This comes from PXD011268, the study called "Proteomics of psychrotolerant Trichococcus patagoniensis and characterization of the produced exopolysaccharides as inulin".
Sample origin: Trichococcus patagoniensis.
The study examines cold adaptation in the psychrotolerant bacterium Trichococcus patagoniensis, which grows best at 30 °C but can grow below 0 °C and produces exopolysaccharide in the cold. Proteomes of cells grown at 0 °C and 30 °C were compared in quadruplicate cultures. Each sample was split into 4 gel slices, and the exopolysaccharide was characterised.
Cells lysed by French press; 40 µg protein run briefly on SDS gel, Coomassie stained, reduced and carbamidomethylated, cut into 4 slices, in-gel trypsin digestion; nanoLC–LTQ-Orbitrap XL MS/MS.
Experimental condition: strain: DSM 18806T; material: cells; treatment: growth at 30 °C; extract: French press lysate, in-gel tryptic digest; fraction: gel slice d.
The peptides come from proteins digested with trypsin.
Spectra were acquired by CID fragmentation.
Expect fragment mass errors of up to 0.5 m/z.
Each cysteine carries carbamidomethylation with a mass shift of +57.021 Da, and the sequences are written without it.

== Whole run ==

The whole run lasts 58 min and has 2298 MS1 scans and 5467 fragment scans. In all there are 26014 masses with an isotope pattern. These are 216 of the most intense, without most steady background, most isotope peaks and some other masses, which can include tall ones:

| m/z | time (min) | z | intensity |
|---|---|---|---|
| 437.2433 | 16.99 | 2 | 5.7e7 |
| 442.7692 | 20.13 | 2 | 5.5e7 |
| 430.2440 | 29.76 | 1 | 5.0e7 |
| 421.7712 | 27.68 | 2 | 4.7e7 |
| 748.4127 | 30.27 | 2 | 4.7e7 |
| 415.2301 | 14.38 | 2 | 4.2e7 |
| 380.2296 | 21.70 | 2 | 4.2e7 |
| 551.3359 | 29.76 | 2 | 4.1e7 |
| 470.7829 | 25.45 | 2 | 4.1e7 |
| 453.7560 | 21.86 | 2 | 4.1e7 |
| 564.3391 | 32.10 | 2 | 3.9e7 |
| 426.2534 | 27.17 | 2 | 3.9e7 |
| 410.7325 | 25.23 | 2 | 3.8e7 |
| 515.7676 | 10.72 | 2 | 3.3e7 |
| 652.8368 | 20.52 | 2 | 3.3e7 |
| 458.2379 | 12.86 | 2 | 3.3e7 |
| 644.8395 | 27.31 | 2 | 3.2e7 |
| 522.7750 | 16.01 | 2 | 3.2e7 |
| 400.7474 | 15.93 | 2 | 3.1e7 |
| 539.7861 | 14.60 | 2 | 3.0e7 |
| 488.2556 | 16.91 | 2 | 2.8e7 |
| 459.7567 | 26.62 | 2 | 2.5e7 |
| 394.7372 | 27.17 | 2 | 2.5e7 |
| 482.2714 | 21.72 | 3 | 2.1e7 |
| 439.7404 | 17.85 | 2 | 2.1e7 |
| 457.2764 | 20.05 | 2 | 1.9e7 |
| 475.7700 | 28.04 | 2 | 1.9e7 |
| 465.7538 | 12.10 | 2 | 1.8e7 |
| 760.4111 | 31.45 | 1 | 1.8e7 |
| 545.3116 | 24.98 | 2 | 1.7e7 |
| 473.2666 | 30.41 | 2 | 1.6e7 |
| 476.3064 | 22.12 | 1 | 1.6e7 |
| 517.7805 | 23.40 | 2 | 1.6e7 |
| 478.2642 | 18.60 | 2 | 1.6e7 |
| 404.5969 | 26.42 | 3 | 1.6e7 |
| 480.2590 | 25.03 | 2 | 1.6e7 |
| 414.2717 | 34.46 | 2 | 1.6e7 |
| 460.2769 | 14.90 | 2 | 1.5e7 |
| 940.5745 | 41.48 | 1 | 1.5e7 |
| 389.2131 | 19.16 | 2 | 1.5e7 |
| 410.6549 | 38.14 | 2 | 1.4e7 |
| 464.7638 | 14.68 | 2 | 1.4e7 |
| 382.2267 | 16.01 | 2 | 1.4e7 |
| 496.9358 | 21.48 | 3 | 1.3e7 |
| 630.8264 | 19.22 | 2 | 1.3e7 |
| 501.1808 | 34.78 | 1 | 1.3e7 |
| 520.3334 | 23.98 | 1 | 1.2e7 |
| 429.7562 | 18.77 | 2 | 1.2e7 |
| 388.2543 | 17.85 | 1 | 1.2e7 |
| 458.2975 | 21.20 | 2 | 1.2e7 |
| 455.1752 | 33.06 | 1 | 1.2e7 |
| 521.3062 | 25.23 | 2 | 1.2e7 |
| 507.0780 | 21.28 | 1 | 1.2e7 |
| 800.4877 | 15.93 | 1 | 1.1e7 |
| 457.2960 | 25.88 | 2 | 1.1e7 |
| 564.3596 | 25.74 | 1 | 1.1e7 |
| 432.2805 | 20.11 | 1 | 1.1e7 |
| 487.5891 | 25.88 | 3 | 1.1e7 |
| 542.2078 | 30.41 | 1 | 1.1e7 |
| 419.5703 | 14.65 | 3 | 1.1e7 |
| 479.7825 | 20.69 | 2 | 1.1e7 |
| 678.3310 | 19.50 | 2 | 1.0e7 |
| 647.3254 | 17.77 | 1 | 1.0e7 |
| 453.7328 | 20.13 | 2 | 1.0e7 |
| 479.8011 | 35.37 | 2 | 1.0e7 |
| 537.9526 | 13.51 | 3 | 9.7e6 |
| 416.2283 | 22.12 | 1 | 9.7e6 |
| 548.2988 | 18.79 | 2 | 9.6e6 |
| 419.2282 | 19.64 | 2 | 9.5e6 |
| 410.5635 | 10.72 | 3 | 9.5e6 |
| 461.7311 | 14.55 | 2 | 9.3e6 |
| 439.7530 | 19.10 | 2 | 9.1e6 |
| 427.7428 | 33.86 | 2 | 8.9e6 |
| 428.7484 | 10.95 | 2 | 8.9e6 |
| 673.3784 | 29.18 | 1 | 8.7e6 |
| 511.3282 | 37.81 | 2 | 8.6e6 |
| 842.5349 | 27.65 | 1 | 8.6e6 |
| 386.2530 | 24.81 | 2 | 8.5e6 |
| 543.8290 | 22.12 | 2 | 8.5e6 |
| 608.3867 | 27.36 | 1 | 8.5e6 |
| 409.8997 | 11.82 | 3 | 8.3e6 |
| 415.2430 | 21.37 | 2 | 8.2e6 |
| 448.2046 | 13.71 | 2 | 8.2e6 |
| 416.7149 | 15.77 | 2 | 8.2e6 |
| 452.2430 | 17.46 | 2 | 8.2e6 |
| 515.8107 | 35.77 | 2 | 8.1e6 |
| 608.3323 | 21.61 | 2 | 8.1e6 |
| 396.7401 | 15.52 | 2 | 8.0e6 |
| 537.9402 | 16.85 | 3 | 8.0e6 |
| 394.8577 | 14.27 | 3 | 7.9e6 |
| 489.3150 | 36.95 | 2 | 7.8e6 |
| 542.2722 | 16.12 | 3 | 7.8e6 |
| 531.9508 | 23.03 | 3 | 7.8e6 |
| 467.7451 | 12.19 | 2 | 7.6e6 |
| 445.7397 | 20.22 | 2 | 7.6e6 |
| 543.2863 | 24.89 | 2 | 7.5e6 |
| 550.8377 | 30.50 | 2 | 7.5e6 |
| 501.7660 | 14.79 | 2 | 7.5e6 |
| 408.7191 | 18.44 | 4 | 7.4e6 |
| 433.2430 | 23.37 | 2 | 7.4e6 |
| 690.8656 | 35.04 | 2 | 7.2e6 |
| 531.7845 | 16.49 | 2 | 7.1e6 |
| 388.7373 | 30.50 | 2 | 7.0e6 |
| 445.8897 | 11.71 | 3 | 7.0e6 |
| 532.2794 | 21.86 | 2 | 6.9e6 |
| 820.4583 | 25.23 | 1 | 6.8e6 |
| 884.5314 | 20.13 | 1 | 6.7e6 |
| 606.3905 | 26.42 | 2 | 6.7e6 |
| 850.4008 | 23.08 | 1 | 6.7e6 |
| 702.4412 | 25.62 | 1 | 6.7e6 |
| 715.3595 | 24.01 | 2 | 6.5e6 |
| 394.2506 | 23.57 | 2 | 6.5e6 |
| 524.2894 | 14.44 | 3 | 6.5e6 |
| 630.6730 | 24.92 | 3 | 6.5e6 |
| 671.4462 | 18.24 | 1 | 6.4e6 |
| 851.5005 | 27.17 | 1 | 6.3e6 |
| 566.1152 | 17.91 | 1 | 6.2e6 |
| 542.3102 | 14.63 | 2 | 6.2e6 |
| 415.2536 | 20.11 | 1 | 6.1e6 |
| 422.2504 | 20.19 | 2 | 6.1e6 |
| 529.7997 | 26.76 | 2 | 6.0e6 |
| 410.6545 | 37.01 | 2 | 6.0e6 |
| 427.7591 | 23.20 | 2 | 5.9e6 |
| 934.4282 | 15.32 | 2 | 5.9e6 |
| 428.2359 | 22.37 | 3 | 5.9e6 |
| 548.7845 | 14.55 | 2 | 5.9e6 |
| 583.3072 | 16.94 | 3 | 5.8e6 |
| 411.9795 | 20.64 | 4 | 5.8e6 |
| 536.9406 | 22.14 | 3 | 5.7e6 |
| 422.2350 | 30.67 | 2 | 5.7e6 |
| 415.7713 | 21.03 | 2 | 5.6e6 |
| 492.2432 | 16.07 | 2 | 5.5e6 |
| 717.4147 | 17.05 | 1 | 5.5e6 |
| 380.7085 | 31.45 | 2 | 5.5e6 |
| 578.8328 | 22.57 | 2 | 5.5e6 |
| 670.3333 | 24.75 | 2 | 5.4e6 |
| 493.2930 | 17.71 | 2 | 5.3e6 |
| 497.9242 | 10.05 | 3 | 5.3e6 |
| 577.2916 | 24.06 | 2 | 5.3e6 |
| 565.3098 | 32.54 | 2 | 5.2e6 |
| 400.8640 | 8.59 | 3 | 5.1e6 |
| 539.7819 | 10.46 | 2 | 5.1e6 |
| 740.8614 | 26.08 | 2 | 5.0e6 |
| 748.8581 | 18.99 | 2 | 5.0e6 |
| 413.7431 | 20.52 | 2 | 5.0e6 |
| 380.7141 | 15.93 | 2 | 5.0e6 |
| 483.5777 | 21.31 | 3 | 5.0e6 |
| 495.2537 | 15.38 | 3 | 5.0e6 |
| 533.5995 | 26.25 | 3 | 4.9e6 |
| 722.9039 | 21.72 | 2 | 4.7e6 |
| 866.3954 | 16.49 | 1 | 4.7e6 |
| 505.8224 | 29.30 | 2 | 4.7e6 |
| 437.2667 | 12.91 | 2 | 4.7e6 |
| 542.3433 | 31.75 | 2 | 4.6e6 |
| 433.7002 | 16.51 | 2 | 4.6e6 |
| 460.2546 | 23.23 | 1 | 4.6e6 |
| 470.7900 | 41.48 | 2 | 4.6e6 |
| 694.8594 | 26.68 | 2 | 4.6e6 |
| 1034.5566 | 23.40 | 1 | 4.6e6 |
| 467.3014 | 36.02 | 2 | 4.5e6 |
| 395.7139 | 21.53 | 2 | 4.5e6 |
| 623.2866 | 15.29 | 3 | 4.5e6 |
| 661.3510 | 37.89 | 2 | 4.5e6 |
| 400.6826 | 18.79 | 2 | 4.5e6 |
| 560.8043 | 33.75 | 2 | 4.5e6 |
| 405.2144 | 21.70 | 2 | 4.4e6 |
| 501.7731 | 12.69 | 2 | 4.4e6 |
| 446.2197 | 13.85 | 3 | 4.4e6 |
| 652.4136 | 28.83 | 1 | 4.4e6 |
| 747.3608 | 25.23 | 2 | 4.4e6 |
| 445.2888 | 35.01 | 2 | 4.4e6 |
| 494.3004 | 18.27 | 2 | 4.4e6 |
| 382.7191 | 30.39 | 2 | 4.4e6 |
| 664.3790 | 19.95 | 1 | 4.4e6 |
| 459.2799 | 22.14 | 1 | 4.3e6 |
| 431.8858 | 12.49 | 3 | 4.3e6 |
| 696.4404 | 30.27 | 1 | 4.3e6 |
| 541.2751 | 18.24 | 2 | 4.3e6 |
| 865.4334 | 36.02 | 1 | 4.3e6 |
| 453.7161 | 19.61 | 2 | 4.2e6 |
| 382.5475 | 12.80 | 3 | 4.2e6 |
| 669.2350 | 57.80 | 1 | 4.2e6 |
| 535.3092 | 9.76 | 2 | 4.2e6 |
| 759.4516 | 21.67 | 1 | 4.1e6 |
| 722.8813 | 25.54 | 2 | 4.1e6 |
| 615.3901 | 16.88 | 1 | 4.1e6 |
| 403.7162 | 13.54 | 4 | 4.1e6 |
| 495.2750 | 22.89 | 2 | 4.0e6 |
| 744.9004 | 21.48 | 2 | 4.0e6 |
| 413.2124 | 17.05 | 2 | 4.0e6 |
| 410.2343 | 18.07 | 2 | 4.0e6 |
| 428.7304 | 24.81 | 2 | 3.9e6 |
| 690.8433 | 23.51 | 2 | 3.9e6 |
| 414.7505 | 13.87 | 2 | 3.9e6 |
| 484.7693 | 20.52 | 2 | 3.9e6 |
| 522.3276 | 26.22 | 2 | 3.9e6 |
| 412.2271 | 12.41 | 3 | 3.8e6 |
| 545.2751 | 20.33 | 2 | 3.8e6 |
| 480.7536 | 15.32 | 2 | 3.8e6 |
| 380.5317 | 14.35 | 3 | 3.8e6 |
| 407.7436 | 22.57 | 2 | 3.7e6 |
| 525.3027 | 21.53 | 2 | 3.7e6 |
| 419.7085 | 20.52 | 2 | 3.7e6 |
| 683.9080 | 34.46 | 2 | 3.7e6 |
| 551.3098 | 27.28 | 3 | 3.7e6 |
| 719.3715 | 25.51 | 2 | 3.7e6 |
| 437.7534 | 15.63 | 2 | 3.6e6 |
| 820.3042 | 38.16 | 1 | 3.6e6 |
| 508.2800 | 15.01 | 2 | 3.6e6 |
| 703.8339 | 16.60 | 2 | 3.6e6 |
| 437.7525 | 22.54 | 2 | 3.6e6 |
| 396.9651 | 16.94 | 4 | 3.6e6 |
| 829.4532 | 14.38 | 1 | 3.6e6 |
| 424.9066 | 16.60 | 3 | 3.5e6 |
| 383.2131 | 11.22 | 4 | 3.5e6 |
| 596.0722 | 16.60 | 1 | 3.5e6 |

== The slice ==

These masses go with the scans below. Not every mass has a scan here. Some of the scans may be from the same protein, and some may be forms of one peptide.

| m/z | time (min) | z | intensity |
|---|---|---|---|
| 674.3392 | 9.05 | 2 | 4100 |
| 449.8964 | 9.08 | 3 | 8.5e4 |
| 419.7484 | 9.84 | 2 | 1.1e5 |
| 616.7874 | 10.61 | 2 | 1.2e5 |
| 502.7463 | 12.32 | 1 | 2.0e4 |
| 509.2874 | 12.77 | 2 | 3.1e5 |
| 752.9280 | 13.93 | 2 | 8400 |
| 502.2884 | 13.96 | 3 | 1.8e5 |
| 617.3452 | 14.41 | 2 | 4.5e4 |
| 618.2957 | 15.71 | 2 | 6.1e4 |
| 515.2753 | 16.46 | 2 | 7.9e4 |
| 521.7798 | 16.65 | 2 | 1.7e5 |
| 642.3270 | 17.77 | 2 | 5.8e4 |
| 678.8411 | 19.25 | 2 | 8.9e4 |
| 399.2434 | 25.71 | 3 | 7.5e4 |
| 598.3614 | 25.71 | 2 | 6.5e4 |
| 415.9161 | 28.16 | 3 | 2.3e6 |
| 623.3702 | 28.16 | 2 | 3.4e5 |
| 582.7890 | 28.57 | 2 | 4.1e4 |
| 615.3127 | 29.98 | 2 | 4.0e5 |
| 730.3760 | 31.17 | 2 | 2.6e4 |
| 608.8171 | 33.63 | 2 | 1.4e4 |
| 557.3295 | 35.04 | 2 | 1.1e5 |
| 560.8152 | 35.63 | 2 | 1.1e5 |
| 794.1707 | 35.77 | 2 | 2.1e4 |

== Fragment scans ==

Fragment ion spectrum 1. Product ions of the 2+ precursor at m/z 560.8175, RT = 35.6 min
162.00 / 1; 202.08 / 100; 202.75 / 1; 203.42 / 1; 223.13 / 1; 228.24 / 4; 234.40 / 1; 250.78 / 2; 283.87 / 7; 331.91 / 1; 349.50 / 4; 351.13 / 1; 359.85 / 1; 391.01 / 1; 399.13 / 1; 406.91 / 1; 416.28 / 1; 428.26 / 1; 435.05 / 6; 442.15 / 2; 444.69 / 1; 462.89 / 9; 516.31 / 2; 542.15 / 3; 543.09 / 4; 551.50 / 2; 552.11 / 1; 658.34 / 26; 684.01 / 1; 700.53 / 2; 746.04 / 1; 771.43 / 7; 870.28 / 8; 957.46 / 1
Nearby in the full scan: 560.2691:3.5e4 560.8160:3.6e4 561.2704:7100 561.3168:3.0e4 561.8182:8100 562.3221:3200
Assignments:
  658.34 y6
  771.43 y7 +I
  870.28 y8 +V
  250.78 b2 +YS
  462.89 b4 +VI
  542.15 b5-H2O
  435.05 a4
Match: YSVIPVLDSK
ID confidence: 99%
From: CBS domain protein (C8U37_109120, A0A2T5IKK1)

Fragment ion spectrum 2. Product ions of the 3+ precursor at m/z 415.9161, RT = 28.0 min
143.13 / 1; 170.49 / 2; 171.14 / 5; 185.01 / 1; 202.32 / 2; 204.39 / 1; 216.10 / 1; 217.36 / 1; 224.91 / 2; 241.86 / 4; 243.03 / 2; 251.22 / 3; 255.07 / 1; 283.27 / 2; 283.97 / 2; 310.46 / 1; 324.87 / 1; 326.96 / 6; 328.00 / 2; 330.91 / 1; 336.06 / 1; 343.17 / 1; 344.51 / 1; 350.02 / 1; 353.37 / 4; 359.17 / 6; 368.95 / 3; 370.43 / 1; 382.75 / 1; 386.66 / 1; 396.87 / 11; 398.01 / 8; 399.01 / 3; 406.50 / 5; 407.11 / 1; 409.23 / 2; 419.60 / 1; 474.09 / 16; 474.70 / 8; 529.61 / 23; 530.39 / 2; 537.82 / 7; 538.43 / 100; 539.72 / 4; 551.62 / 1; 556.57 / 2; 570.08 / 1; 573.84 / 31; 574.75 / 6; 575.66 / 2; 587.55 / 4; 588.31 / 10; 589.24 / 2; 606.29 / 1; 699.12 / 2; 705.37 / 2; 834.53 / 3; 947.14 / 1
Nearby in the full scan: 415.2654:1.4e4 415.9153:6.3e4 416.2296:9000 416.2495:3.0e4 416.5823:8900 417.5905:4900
Assignments:
  705.37 y6
  834.53 y7 +E
  474.09 y8²⁺ +I
  538.43 y9²⁺ +Q
  573.84 y10²⁺ +A
  171.14 b2 +VA
  529.61 y9-H2O²⁺
Match: VAQIEVVRFGK
ID confidence: 99%
From: Large ribosomal subunit protein bL19 (rplS, A0A2T5IAE0)

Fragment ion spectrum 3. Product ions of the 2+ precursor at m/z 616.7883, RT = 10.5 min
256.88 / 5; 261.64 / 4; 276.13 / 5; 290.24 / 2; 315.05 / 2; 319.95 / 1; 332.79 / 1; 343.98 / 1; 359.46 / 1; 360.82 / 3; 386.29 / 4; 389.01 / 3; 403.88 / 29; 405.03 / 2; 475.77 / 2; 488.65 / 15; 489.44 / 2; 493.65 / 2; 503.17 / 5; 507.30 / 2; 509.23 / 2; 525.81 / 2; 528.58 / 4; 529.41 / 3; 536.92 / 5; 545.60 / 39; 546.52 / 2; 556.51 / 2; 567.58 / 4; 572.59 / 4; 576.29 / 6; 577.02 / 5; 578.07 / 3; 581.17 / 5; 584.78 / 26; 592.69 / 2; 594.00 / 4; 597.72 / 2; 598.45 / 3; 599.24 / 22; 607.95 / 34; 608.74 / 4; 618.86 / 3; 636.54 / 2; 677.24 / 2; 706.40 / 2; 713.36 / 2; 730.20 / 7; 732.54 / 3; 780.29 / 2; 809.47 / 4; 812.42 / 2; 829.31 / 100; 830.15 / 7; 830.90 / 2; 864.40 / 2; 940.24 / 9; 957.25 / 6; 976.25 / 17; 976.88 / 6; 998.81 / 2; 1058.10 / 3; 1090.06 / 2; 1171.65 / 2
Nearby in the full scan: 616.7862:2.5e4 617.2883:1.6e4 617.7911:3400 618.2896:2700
Assignments:
  276.13 y2 +TR
  389.01 y3 +I
  503.17 y4 +N
  829.31 y7 +PND
  976.25 y8 +M[Oxidation]
  488.65 y8²⁺
  545.60 y9²⁺ +N
  581.17 y10²⁺ +A
  256.88 b3 +AAN
  403.88 b4 +M[Oxidation]
  730.20 b7 +PND
  957.25 b9 +NI
  940.24 b9-NH3
  607.95 precursor-H2O²⁺
  405.03 b4+i
  830.15 y7+i
Match: AANM[Oxidation]PNDNITR
ID confidence: 99%
From: Probable transcriptional regulatory protein C8U37_109109 (C8U37_109109, A0A2T5IKK8)

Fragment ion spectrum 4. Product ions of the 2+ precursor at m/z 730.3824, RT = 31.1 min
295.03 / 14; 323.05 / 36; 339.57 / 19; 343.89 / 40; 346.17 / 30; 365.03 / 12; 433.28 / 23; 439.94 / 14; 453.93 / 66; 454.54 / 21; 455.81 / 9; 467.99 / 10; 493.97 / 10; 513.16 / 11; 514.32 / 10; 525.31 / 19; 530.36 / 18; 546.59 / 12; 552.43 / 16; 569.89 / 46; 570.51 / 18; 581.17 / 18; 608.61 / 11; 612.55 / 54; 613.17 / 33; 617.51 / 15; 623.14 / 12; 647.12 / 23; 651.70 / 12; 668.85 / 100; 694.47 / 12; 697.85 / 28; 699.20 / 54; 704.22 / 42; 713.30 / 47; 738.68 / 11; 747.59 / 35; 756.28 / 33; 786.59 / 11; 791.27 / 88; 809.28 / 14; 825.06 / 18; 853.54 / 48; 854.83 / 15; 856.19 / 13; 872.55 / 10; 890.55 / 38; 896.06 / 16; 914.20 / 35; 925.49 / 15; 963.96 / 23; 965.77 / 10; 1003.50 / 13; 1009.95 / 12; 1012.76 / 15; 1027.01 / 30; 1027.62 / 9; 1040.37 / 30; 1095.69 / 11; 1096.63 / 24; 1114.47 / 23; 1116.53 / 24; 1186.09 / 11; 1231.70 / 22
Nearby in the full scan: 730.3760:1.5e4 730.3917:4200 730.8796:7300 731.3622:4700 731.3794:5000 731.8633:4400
Assignments:
  346.17 y3 +GNR
  433.28 y4 +S
  704.22 y7 +SAL
  791.27 y8 +S
  890.55 y9 +V
  1003.50 y10 +L
  1116.53 y11 +L
  1231.70 y12 +D
  343.89 b3 +NND
  756.28 b7
  914.20 b9 +SA
  1027.62 b10 +L
  1114.47 b11 +S
  439.94 b4-NH3
Match: NNDLLVSSALSGNR
ID confidence: 99%
From: Aconitate hydratase (C8U37_101223, A0A2T5IRD3)

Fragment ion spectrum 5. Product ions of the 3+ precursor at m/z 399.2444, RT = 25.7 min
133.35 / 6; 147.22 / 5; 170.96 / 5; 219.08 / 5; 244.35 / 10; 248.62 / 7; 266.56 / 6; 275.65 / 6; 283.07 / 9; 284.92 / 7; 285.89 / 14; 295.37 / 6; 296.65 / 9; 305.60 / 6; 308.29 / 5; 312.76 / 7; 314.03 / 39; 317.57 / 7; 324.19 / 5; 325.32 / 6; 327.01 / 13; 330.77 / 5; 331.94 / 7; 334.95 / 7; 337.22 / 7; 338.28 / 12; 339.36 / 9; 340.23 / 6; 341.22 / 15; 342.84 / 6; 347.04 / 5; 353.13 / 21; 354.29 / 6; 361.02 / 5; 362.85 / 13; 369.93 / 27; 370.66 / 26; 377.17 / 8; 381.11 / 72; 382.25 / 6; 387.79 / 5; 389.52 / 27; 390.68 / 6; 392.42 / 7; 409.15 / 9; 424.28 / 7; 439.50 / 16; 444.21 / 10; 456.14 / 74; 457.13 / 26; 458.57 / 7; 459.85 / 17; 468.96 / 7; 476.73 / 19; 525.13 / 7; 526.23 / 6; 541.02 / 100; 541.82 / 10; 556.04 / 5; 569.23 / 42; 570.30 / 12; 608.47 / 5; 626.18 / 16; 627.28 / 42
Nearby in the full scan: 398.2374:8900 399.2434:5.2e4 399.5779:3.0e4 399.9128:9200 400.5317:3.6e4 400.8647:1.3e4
Assignments:
  457.13 y4
  285.89 y5²⁺ +L
  627.28 y6 +G
  327.01 b3 +RAV
  456.14 b4 +E
  569.23 b5 +L
  626.18 b6 +G
  476.73 b9²⁺ +LNV
  314.03 y6²⁺ or b6²⁺
  370.66 y7²⁺ or b7²⁺
Match: RAVELGLNVPK
ID confidence: 99%
From: Aconitate hydratase (C8U37_101223, A0A2T5IRD3)

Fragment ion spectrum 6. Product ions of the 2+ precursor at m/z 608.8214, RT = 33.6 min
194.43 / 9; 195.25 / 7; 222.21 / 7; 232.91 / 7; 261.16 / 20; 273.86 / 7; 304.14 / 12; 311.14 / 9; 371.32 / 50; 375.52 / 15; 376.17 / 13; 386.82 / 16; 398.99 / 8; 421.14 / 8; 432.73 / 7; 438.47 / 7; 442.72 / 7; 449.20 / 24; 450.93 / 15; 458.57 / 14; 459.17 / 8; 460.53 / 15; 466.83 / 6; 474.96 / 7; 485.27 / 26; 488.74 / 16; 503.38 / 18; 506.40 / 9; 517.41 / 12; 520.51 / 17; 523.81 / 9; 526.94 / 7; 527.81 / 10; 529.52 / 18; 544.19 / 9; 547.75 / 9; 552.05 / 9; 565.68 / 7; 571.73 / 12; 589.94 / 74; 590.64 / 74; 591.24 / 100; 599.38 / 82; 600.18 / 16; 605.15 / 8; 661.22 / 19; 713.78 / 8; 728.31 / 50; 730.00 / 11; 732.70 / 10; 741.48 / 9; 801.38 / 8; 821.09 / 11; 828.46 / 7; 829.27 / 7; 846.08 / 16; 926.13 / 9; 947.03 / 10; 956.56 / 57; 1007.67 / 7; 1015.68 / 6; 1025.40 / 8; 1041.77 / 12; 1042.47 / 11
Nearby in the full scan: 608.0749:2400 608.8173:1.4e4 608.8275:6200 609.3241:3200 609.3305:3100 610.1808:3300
Assignments:
  371.32 y3 +PVR
  485.27 y4 +N
  599.38 y5 +N
  728.31 y6 +E
  956.56 y8 +DL
  261.16 b2 +LF
  376.17 b3 +D
  1042.47 b9
  828.46 b7-H2O
  829.27 b7-NH3
  1025.40 b9-NH3
Match: LFDLENNPVR
ID confidence: 99%
From: Uncharacterized protein (C8U37_107116, A0A2T5ILP6)

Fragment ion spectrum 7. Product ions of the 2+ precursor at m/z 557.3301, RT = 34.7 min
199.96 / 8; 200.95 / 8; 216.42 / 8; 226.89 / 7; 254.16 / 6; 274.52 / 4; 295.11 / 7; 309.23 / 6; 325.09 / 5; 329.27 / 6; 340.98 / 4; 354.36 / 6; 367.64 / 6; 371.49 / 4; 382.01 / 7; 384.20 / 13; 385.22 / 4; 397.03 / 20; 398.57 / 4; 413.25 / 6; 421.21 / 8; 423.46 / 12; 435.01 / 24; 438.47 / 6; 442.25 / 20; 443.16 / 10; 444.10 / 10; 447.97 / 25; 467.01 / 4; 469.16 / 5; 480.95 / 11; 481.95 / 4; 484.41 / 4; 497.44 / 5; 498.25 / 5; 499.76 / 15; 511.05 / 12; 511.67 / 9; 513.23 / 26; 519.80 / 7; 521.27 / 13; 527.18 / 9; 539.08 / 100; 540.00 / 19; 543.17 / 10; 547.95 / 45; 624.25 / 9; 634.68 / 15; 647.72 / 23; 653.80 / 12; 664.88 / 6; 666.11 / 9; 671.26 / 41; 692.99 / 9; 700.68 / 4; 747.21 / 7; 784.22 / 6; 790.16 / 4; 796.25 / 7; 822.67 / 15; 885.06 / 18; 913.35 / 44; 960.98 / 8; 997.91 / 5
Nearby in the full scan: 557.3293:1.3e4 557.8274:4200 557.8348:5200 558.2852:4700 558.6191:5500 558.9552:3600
Assignments:
  671.26 y7
  784.22 y8 +I
  913.35 y9 +E
  200.95 b2 +SL
  547.95 precursor-H2O²⁺
Match: SLEIPAIVGSK
ID confidence: 85%
From: Phosphoenolpyruvate-protein phosphotransferase (C8U37_10192, A0A2T5IR09)

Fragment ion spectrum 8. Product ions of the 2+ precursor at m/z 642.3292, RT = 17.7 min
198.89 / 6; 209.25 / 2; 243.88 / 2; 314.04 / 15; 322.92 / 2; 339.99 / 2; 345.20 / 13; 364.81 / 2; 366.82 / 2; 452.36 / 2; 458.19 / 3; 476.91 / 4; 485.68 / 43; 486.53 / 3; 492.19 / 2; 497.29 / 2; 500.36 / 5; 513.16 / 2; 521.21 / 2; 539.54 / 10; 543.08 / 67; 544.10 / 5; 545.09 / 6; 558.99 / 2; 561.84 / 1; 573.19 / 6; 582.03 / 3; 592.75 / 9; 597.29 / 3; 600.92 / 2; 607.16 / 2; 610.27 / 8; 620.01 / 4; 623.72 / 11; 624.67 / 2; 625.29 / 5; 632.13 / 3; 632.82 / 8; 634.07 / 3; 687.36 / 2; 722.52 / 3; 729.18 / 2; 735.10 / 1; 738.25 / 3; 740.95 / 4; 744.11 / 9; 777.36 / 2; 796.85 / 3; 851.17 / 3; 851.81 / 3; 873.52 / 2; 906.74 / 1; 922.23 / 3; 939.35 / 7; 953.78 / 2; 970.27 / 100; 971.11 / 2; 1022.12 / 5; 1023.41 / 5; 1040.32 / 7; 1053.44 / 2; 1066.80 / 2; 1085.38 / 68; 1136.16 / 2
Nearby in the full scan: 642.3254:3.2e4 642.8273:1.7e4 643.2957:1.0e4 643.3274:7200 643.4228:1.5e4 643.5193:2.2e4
Assignments:
  345.20 y3 +TPK
  458.19 y4 +I
  573.19 y5 +D
  744.11 y7 +GN
  970.27 y9 +PE
  485.68 y9²⁺
  1085.38 y10 +D
  543.08 y10²⁺
  592.75 y11²⁺ +V
  198.89 b2 +VV
  314.04 b3 +D
  597.29 b6 +PEG
  939.35 b9 +NDI
  1040.32 b10 +T
  922.23 b9-NH3
  1023.41 b10-NH3
  971.11 y9+i
Match: VVDPEGNDITPK
ID confidence: 99%
From: UPF0291 protein C8U37_12911 (C8U37_12911, A0A2T5I954)

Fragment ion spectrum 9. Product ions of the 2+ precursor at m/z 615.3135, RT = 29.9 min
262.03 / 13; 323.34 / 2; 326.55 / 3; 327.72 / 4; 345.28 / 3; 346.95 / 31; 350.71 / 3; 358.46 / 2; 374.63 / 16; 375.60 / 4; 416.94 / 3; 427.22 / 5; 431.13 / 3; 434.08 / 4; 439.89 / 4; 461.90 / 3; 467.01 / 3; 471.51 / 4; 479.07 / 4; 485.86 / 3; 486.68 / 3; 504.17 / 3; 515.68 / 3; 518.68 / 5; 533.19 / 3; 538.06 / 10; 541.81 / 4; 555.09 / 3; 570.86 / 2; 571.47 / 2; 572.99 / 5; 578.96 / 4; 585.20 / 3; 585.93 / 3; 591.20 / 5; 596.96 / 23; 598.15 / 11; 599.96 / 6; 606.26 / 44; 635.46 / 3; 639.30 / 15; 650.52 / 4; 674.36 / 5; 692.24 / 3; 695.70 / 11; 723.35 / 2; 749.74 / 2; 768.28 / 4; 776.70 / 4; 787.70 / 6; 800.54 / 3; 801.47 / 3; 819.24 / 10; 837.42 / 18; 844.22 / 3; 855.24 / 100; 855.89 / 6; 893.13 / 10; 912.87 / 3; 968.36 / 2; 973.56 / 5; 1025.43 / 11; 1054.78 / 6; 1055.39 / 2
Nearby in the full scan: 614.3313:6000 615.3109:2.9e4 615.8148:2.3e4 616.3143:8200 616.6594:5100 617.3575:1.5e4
Assignments:
  538.06 y4
  639.30 y5 +T
  768.28 y6 +E
  855.24 y7 +S
  968.36 y8 +I
  1025.43 y9 +G
  262.03 b3 +GFG
  591.20 b6 +ISE
  692.24 b7 +T
  1055.39 b10 +YTV
  674.36 b7-H2O
  837.42 b8-H2O or y7-H2O
  606.26 precursor-H2O²⁺
Match: GFGISETYTVR
ID confidence: 99%
From: Large ribosomal subunit protein bL19 (rplS, A0A2T5IAE0)

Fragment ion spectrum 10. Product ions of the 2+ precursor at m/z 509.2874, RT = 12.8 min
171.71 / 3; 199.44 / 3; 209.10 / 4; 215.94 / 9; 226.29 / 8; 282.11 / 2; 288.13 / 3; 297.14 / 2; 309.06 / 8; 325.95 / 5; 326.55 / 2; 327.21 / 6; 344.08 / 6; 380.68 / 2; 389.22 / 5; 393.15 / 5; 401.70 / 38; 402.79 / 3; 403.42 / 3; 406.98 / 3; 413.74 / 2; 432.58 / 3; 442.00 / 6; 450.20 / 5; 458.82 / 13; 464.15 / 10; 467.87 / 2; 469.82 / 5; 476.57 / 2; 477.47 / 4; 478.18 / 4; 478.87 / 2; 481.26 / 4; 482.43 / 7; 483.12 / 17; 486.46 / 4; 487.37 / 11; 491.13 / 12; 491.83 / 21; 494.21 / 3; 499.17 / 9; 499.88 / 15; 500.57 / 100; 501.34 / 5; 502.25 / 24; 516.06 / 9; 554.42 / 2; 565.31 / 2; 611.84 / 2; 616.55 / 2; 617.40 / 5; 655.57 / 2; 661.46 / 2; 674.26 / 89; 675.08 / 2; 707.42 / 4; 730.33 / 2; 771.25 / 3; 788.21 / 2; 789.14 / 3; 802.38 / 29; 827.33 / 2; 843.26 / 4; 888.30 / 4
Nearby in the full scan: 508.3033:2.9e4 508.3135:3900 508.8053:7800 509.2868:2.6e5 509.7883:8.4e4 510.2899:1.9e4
Assignments:
  288.13 y2 +IR
  389.22 y3 +T
  502.25 y4 +I
  617.40 y5 +D
  674.26 y6 +G
  802.38 y7 +K
  401.70 y7²⁺
  458.82 y8²⁺ +N
  215.94 b2 +TN
  344.08 b3 +K
  516.06 b5 +GD
  730.33 b7 +IT
  843.26 b8 +I
  327.21 b3-NH3
  499.17 b5-NH3
  500.57 precursor-H2O²⁺
  675.08 y6+i
Match: TNKGDITIR
ID confidence: 99%
From: Peptidyl-prolyl cis-trans isomerase (C8U37_112116, A0A2T5IJ42)

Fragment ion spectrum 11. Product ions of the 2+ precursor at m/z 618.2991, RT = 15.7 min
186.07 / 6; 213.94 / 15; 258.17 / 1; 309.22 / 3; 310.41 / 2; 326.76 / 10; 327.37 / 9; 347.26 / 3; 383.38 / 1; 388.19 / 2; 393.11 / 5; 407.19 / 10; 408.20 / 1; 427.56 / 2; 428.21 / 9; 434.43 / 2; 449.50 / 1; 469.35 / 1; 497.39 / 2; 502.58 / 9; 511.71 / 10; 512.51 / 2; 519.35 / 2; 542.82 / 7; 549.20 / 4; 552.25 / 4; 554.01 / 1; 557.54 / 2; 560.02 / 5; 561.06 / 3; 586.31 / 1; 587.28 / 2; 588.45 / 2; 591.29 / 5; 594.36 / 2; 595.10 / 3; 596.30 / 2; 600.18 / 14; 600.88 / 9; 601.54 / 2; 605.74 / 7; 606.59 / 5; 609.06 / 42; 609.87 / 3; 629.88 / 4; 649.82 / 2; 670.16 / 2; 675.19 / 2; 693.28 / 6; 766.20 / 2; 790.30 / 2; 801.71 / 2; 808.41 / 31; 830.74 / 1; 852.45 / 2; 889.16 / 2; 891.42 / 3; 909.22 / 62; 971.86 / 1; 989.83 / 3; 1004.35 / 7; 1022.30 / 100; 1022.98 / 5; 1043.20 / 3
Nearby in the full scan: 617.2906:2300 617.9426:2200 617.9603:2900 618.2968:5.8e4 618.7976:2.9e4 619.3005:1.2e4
Assignments:
  549.20 y5
  693.28 y7 +SG
  808.41 y8 +D
  909.22 y9 +T
  1022.30 y10 +L
  511.71 y10²⁺
  213.94 b2 +NV
  326.76 b3 +L
  428.21 b4 +T
  889.16 b9
  1004.35 y10-H2O
  502.58 y10-H2O²⁺
  309.22 b3-H2O
  1043.20 b11-H2O
  186.07 a2
  609.06 precursor-H2O²⁺
Match: NVLTDSGDSTAR
ID confidence: 99%
From: Nucleoside ABC transporter membrane protein (C8U37_10730, A0A2T5ILH5)

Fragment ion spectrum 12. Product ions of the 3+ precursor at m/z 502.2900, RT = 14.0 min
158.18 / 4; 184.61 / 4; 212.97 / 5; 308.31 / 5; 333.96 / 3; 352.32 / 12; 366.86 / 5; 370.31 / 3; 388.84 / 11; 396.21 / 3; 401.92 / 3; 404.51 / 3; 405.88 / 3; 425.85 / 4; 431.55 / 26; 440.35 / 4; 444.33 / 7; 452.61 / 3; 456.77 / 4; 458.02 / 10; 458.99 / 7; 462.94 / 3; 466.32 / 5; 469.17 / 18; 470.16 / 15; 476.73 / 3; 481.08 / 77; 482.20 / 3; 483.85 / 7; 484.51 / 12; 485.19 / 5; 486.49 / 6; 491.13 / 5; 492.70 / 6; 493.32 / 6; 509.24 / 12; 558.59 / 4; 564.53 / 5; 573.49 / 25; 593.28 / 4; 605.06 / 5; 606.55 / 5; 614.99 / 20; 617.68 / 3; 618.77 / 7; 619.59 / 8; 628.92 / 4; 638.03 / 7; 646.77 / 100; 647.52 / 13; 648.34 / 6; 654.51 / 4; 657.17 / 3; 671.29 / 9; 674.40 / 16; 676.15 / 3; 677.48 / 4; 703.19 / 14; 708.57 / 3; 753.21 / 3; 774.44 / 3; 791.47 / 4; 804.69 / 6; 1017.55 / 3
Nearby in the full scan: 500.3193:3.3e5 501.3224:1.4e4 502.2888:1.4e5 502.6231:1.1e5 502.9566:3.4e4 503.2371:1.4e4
Assignments:
  388.84 y3 +TIR
  674.40 y6 +GDI
  1017.55 y9 +TNK
  509.24 y9²⁺
  573.49 y10²⁺ +K
  646.77 y11²⁺ +M[Oxidation]
  431.55 y11³⁺
  469.17 y12³⁺ +I
  212.97 b2 +VI
  352.32 b6²⁺
  485.19 y4-NH3
  703.19 b6 or y12²⁺
Match: VIM[Oxidation]KTNKGDITIR
ID confidence: 99%
From: Peptidyl-prolyl cis-trans isomerase (C8U37_112116, A0A2T5IJ42)

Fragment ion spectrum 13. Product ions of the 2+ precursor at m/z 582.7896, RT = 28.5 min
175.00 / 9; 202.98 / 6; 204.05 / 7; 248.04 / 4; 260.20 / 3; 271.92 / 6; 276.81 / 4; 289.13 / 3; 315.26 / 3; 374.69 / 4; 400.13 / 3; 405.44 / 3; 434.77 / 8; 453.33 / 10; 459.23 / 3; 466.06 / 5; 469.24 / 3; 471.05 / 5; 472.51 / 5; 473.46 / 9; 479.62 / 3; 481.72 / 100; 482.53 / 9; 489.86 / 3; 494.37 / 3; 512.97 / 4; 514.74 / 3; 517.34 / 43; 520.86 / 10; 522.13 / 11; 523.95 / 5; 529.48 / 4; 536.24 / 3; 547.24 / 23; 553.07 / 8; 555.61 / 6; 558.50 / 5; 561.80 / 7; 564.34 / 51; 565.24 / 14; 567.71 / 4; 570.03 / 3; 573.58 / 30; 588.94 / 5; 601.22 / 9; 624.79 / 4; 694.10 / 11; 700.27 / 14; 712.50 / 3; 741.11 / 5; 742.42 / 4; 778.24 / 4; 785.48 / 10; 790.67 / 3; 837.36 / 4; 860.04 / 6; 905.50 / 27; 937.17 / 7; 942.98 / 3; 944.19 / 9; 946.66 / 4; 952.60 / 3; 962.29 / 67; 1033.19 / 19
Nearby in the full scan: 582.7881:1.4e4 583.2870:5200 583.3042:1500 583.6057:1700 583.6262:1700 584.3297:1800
Assignments:
  204.05 y2 +GK
  547.24 y5 +ELT
  694.10 y6 +F
  905.50 y8 +PN
  453.33 y8²⁺
  962.29 y9 +G
  481.72 y9²⁺
  1033.19 y10 +A
  517.34 y10²⁺
  202.98 b2 +MA
  471.05 b5 +GPN
  400.13 y4-H2O
  601.22 b6-NH3
  175.00 a2
  944.19 b9-NH3 or y9-H2O
  573.58 precursor-H2O²⁺
Match: MAGPNFELTGK
ID confidence: 99%
From: 1-(5-phosphoribosyl)-5-[(5-phosphoribosylamino)methylideneamino] imidazole-4-carboxamide isomerase (hisA, A0A2T5IDA0)

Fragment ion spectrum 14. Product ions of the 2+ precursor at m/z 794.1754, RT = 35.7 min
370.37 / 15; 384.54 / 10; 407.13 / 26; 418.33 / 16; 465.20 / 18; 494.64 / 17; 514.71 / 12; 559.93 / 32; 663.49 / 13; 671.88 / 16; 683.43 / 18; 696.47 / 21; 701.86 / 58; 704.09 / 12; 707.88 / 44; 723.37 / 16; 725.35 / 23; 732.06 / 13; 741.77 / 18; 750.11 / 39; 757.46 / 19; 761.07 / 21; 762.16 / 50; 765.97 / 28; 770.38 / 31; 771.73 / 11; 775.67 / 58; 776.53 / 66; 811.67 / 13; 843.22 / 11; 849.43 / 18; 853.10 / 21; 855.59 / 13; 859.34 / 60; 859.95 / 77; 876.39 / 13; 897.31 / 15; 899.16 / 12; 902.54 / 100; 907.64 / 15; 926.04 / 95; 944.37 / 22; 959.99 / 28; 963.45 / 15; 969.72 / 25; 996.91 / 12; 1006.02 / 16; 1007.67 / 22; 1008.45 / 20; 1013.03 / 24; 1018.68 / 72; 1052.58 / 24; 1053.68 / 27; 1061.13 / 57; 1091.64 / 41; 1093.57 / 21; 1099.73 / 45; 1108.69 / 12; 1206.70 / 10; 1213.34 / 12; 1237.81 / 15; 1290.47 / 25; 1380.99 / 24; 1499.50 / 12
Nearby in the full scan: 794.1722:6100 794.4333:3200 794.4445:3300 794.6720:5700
Assignments: no ion series assigned
Match: no peptide assigned

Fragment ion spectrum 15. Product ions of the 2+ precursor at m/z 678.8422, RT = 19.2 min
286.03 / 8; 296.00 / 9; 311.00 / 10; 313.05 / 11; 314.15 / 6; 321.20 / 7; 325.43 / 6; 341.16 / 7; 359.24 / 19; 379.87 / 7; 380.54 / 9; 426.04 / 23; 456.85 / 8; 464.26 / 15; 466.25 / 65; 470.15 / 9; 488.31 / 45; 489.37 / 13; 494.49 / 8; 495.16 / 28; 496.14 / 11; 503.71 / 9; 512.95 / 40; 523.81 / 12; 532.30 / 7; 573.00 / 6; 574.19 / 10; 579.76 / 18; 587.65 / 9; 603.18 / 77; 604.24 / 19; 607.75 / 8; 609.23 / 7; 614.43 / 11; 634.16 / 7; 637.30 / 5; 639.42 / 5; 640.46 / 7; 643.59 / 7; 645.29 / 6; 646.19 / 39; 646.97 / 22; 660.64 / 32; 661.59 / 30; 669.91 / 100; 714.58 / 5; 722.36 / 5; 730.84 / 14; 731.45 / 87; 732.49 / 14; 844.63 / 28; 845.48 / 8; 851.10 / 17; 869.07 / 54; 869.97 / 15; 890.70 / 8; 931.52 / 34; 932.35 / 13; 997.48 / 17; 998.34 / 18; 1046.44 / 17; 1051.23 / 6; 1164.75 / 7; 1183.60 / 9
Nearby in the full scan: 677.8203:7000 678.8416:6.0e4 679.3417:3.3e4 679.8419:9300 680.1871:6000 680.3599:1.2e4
Assignments:
  359.24 y3 +AIR
  488.31 y4 +E
  603.18 y5 +D
  731.45 y6 +K
  844.63 y7 +I
  931.52 y8 +S
  466.25 y8²⁺
  1046.44 y9 +D
  523.81 y9²⁺
  587.65 y10²⁺ +Q
  311.00 b3 +[Gln->pyro-Glu]-QAQ
  426.04 b4 +D
  512.95 b5 +S
  869.07 b8 +IKD
  998.34 b9 +E
  341.16 y3-H2O
  470.15 y4-H2O
  495.16 b5-H2O
  609.23 b6-NH3
  1051.23 b10-H2O
  669.91 precursor-H2O²⁺
  489.37 y4+i
  604.24 y5+i
  732.49 y6+i
  845.48 y7+i
  869.97 b8+i
  932.35 y8+i
Match: [Gln->pyro-Glu]-QAQDSIKDEAIR
ID confidence: 99%
From: Small ribosomal subunit protein uS2 (rpsB, A0A2T5IKB4)

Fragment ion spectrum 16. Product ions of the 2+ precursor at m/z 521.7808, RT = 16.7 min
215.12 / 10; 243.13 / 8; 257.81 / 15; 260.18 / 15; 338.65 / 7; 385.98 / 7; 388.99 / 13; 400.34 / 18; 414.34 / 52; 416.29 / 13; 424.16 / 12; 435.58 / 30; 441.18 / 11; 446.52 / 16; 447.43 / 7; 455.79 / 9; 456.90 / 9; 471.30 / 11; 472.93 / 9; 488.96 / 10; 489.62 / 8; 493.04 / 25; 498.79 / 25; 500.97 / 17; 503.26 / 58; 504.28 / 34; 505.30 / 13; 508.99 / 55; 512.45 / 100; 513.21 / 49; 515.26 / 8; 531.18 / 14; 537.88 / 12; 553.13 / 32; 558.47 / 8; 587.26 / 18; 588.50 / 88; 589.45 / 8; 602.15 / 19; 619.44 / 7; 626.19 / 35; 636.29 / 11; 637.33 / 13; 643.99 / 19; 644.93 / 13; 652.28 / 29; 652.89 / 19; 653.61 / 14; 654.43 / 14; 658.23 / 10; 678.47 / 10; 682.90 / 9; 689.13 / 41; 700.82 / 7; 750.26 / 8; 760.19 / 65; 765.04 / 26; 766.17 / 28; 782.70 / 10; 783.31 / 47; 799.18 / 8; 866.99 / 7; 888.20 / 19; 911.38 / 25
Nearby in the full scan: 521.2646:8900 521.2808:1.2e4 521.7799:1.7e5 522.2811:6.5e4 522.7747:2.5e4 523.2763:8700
Assignments:
  260.18 y2 +KI
  388.99 y3 +E
  602.15 y5 +NV
  689.13 y6 +S
  760.19 y7 +A
  888.20 y8 +Q
  493.04 y9²⁺ +P
  441.18 b5
  783.31 b8 +NVE
  911.38 b9 +K
  243.13 y2-NH3
  766.17 b8-NH3
  512.45 precursor-H2O²⁺
Match: GPQASNVEKI
ID confidence: 99%
From: a variant or close relative of Putative cold-shock DNA-binding protein (C8U37_13018, A0A2T5I8W5)

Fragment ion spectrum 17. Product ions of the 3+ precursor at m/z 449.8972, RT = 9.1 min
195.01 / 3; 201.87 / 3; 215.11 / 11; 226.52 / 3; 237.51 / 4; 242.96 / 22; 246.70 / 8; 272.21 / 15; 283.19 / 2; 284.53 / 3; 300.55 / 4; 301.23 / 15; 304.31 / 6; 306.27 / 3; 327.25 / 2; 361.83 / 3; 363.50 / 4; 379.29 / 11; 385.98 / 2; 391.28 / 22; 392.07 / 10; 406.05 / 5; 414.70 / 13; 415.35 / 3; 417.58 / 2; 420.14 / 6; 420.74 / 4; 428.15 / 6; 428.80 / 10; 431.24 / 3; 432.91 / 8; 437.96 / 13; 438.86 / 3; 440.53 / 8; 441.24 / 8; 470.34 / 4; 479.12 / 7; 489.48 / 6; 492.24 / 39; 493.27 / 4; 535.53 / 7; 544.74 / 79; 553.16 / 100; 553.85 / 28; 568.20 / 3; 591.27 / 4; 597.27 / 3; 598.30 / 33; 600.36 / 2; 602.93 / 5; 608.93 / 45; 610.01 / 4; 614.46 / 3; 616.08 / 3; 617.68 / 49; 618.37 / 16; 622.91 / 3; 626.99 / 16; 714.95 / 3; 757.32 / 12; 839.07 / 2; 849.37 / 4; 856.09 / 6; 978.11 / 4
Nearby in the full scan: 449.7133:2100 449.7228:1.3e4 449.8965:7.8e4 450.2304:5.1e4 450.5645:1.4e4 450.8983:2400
Assignments:
  391.28 y3 +SER
  492.24 y4 +T
  591.27 y5 +V
  849.37 y7 +EE
  553.16 y9²⁺ +QK
  617.68 y10²⁺ +E
  242.96 b2 +IE
  757.32 b6
  379.29 b6²⁺
  428.80 b7²⁺ +V
  608.93 y10-H2O²⁺
  215.11 a2
  493.27 y4+i
Match: IEQKEEVTSER
ID confidence: 99%
From: CBS domain protein (C8U37_109120, A0A2T5IKK1)

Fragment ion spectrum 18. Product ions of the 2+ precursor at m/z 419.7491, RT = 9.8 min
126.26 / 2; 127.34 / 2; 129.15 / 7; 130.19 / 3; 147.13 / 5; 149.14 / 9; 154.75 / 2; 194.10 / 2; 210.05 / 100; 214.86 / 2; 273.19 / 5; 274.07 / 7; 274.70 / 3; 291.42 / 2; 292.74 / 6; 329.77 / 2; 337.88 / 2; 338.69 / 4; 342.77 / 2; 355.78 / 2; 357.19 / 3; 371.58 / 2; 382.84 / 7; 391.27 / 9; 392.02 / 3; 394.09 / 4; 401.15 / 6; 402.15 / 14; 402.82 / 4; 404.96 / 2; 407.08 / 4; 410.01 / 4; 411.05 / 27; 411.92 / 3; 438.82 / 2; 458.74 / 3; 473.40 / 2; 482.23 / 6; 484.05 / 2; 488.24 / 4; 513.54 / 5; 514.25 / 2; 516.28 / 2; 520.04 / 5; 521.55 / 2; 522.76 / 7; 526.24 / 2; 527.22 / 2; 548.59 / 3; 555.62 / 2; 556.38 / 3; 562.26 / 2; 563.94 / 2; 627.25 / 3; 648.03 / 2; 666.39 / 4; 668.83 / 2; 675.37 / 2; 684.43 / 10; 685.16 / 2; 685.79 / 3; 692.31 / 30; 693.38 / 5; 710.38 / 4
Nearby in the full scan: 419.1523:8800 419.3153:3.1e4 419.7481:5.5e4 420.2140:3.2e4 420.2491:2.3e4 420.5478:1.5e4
Assignments:
  147.13 y1 +K
  407.08 y3 +LM[Oxidation]
  710.38 y6 +GFV
  692.31 b6
  129.15 y1-H2O
  527.22 b5-H2O
  675.37 b6-NH3
  411.05 precursor-H2O²⁺
Match: KGFVLM[Oxidation]K
ID confidence: 30%

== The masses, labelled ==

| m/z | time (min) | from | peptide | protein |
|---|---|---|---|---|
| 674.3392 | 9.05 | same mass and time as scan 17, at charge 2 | IEQKEEVTSER | CBS domain protein (A0A2T5IKK1) |
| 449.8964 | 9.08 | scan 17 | IEQKEEVTSER | CBS domain protein (A0A2T5IKK1) |
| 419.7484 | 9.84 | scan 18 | KGFVLM[Oxidation]K (only a guess) | - |
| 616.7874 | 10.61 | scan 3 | AANM[Oxidation]PNDNITR | Probable transcriptional regulatory protein C8U37_109109 (A0A2T5IKK8) |
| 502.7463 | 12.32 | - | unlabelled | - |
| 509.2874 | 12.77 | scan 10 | TNKGDITIR | Peptidyl-prolyl cis-trans isomerase (A0A2T5IJ42) |
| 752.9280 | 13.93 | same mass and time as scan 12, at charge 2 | VIM[Oxidation]KTNKGDITIR | Peptidyl-prolyl cis-trans isomerase (A0A2T5IJ42) |
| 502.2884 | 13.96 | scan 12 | VIM[Oxidation]KTNKGDITIR | Peptidyl-prolyl cis-trans isomerase (A0A2T5IJ42) |
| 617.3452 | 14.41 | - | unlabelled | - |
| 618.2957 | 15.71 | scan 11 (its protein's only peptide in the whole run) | NVLTDSGDSTAR | Nucleoside ABC transporter membrane protein (A0A2T5ILH5) (rests on one peptide) |
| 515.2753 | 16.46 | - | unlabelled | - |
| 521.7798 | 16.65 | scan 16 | GPQASNVEKI | a variant or close relative of Putative cold-shock DNA-binding protein (A0A2T5I8W5) |
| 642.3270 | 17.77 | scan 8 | VVDPEGNDITPK | UPF0291 protein C8U37_12911 (A0A2T5I954) |
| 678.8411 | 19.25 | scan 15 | [Gln->pyro-Glu]-QAQDSIKDEAIR | rpsB |
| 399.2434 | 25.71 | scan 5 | RAVELGLNVPK | Aconitate hydratase (A0A2T5IRD3) |
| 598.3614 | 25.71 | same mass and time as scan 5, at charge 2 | RAVELGLNVPK | Aconitate hydratase (A0A2T5IRD3) |
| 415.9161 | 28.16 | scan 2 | VAQIEVVRFGK | rplS |
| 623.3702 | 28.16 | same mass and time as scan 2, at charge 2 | VAQIEVVRFGK | rplS |
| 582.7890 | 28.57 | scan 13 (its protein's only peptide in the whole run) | MAGPNFELTGK | hisA (rests on one peptide) |
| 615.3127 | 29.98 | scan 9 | GFGISETYTVR | rplS |
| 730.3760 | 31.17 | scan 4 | NNDLLVSSALSGNR | Aconitate hydratase (A0A2T5IRD3) |
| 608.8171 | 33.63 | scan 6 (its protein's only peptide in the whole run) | LFDLENNPVR | Uncharacterized protein (A0A2T5ILP6) (rests on one peptide) |
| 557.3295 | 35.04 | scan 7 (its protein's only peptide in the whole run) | SLEIPAIVGSK | Phosphoenolpyruvate-protein phosphotransferase (A0A2T5IR09) (rests on one peptide) |
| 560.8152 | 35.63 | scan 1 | YSVIPVLDSK | CBS domain protein (A0A2T5IKK1) |
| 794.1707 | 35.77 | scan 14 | unlabelled | - |

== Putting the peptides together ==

- Scans 1 and 17: 2 peptides of CBS domain protein (C8U37_109120, A0A2T5IKK1). These scans cover residues 47-56 and 156-166 of its 166 residues.
- Scans 2 and 9: 2 peptides of Large ribosomal subunit protein bL19 (rplS, A0A2T5IAE0). These scans cover residues 54-64 and 83-93 of its 117 residues.
- Scans 4 and 5: 2 peptides of Aconitate hydratase (C8U37_101223, A0A2T5IRD3). These scans cover residues 461-471 and 529-542 of its 903 residues.
- Scans 10 and 12: 2 peptides of Peptidyl-prolyl cis-trans isomerase (C8U37_112116, A0A2T5IJ42). These scans cover residues 16-28 of its 194 residues.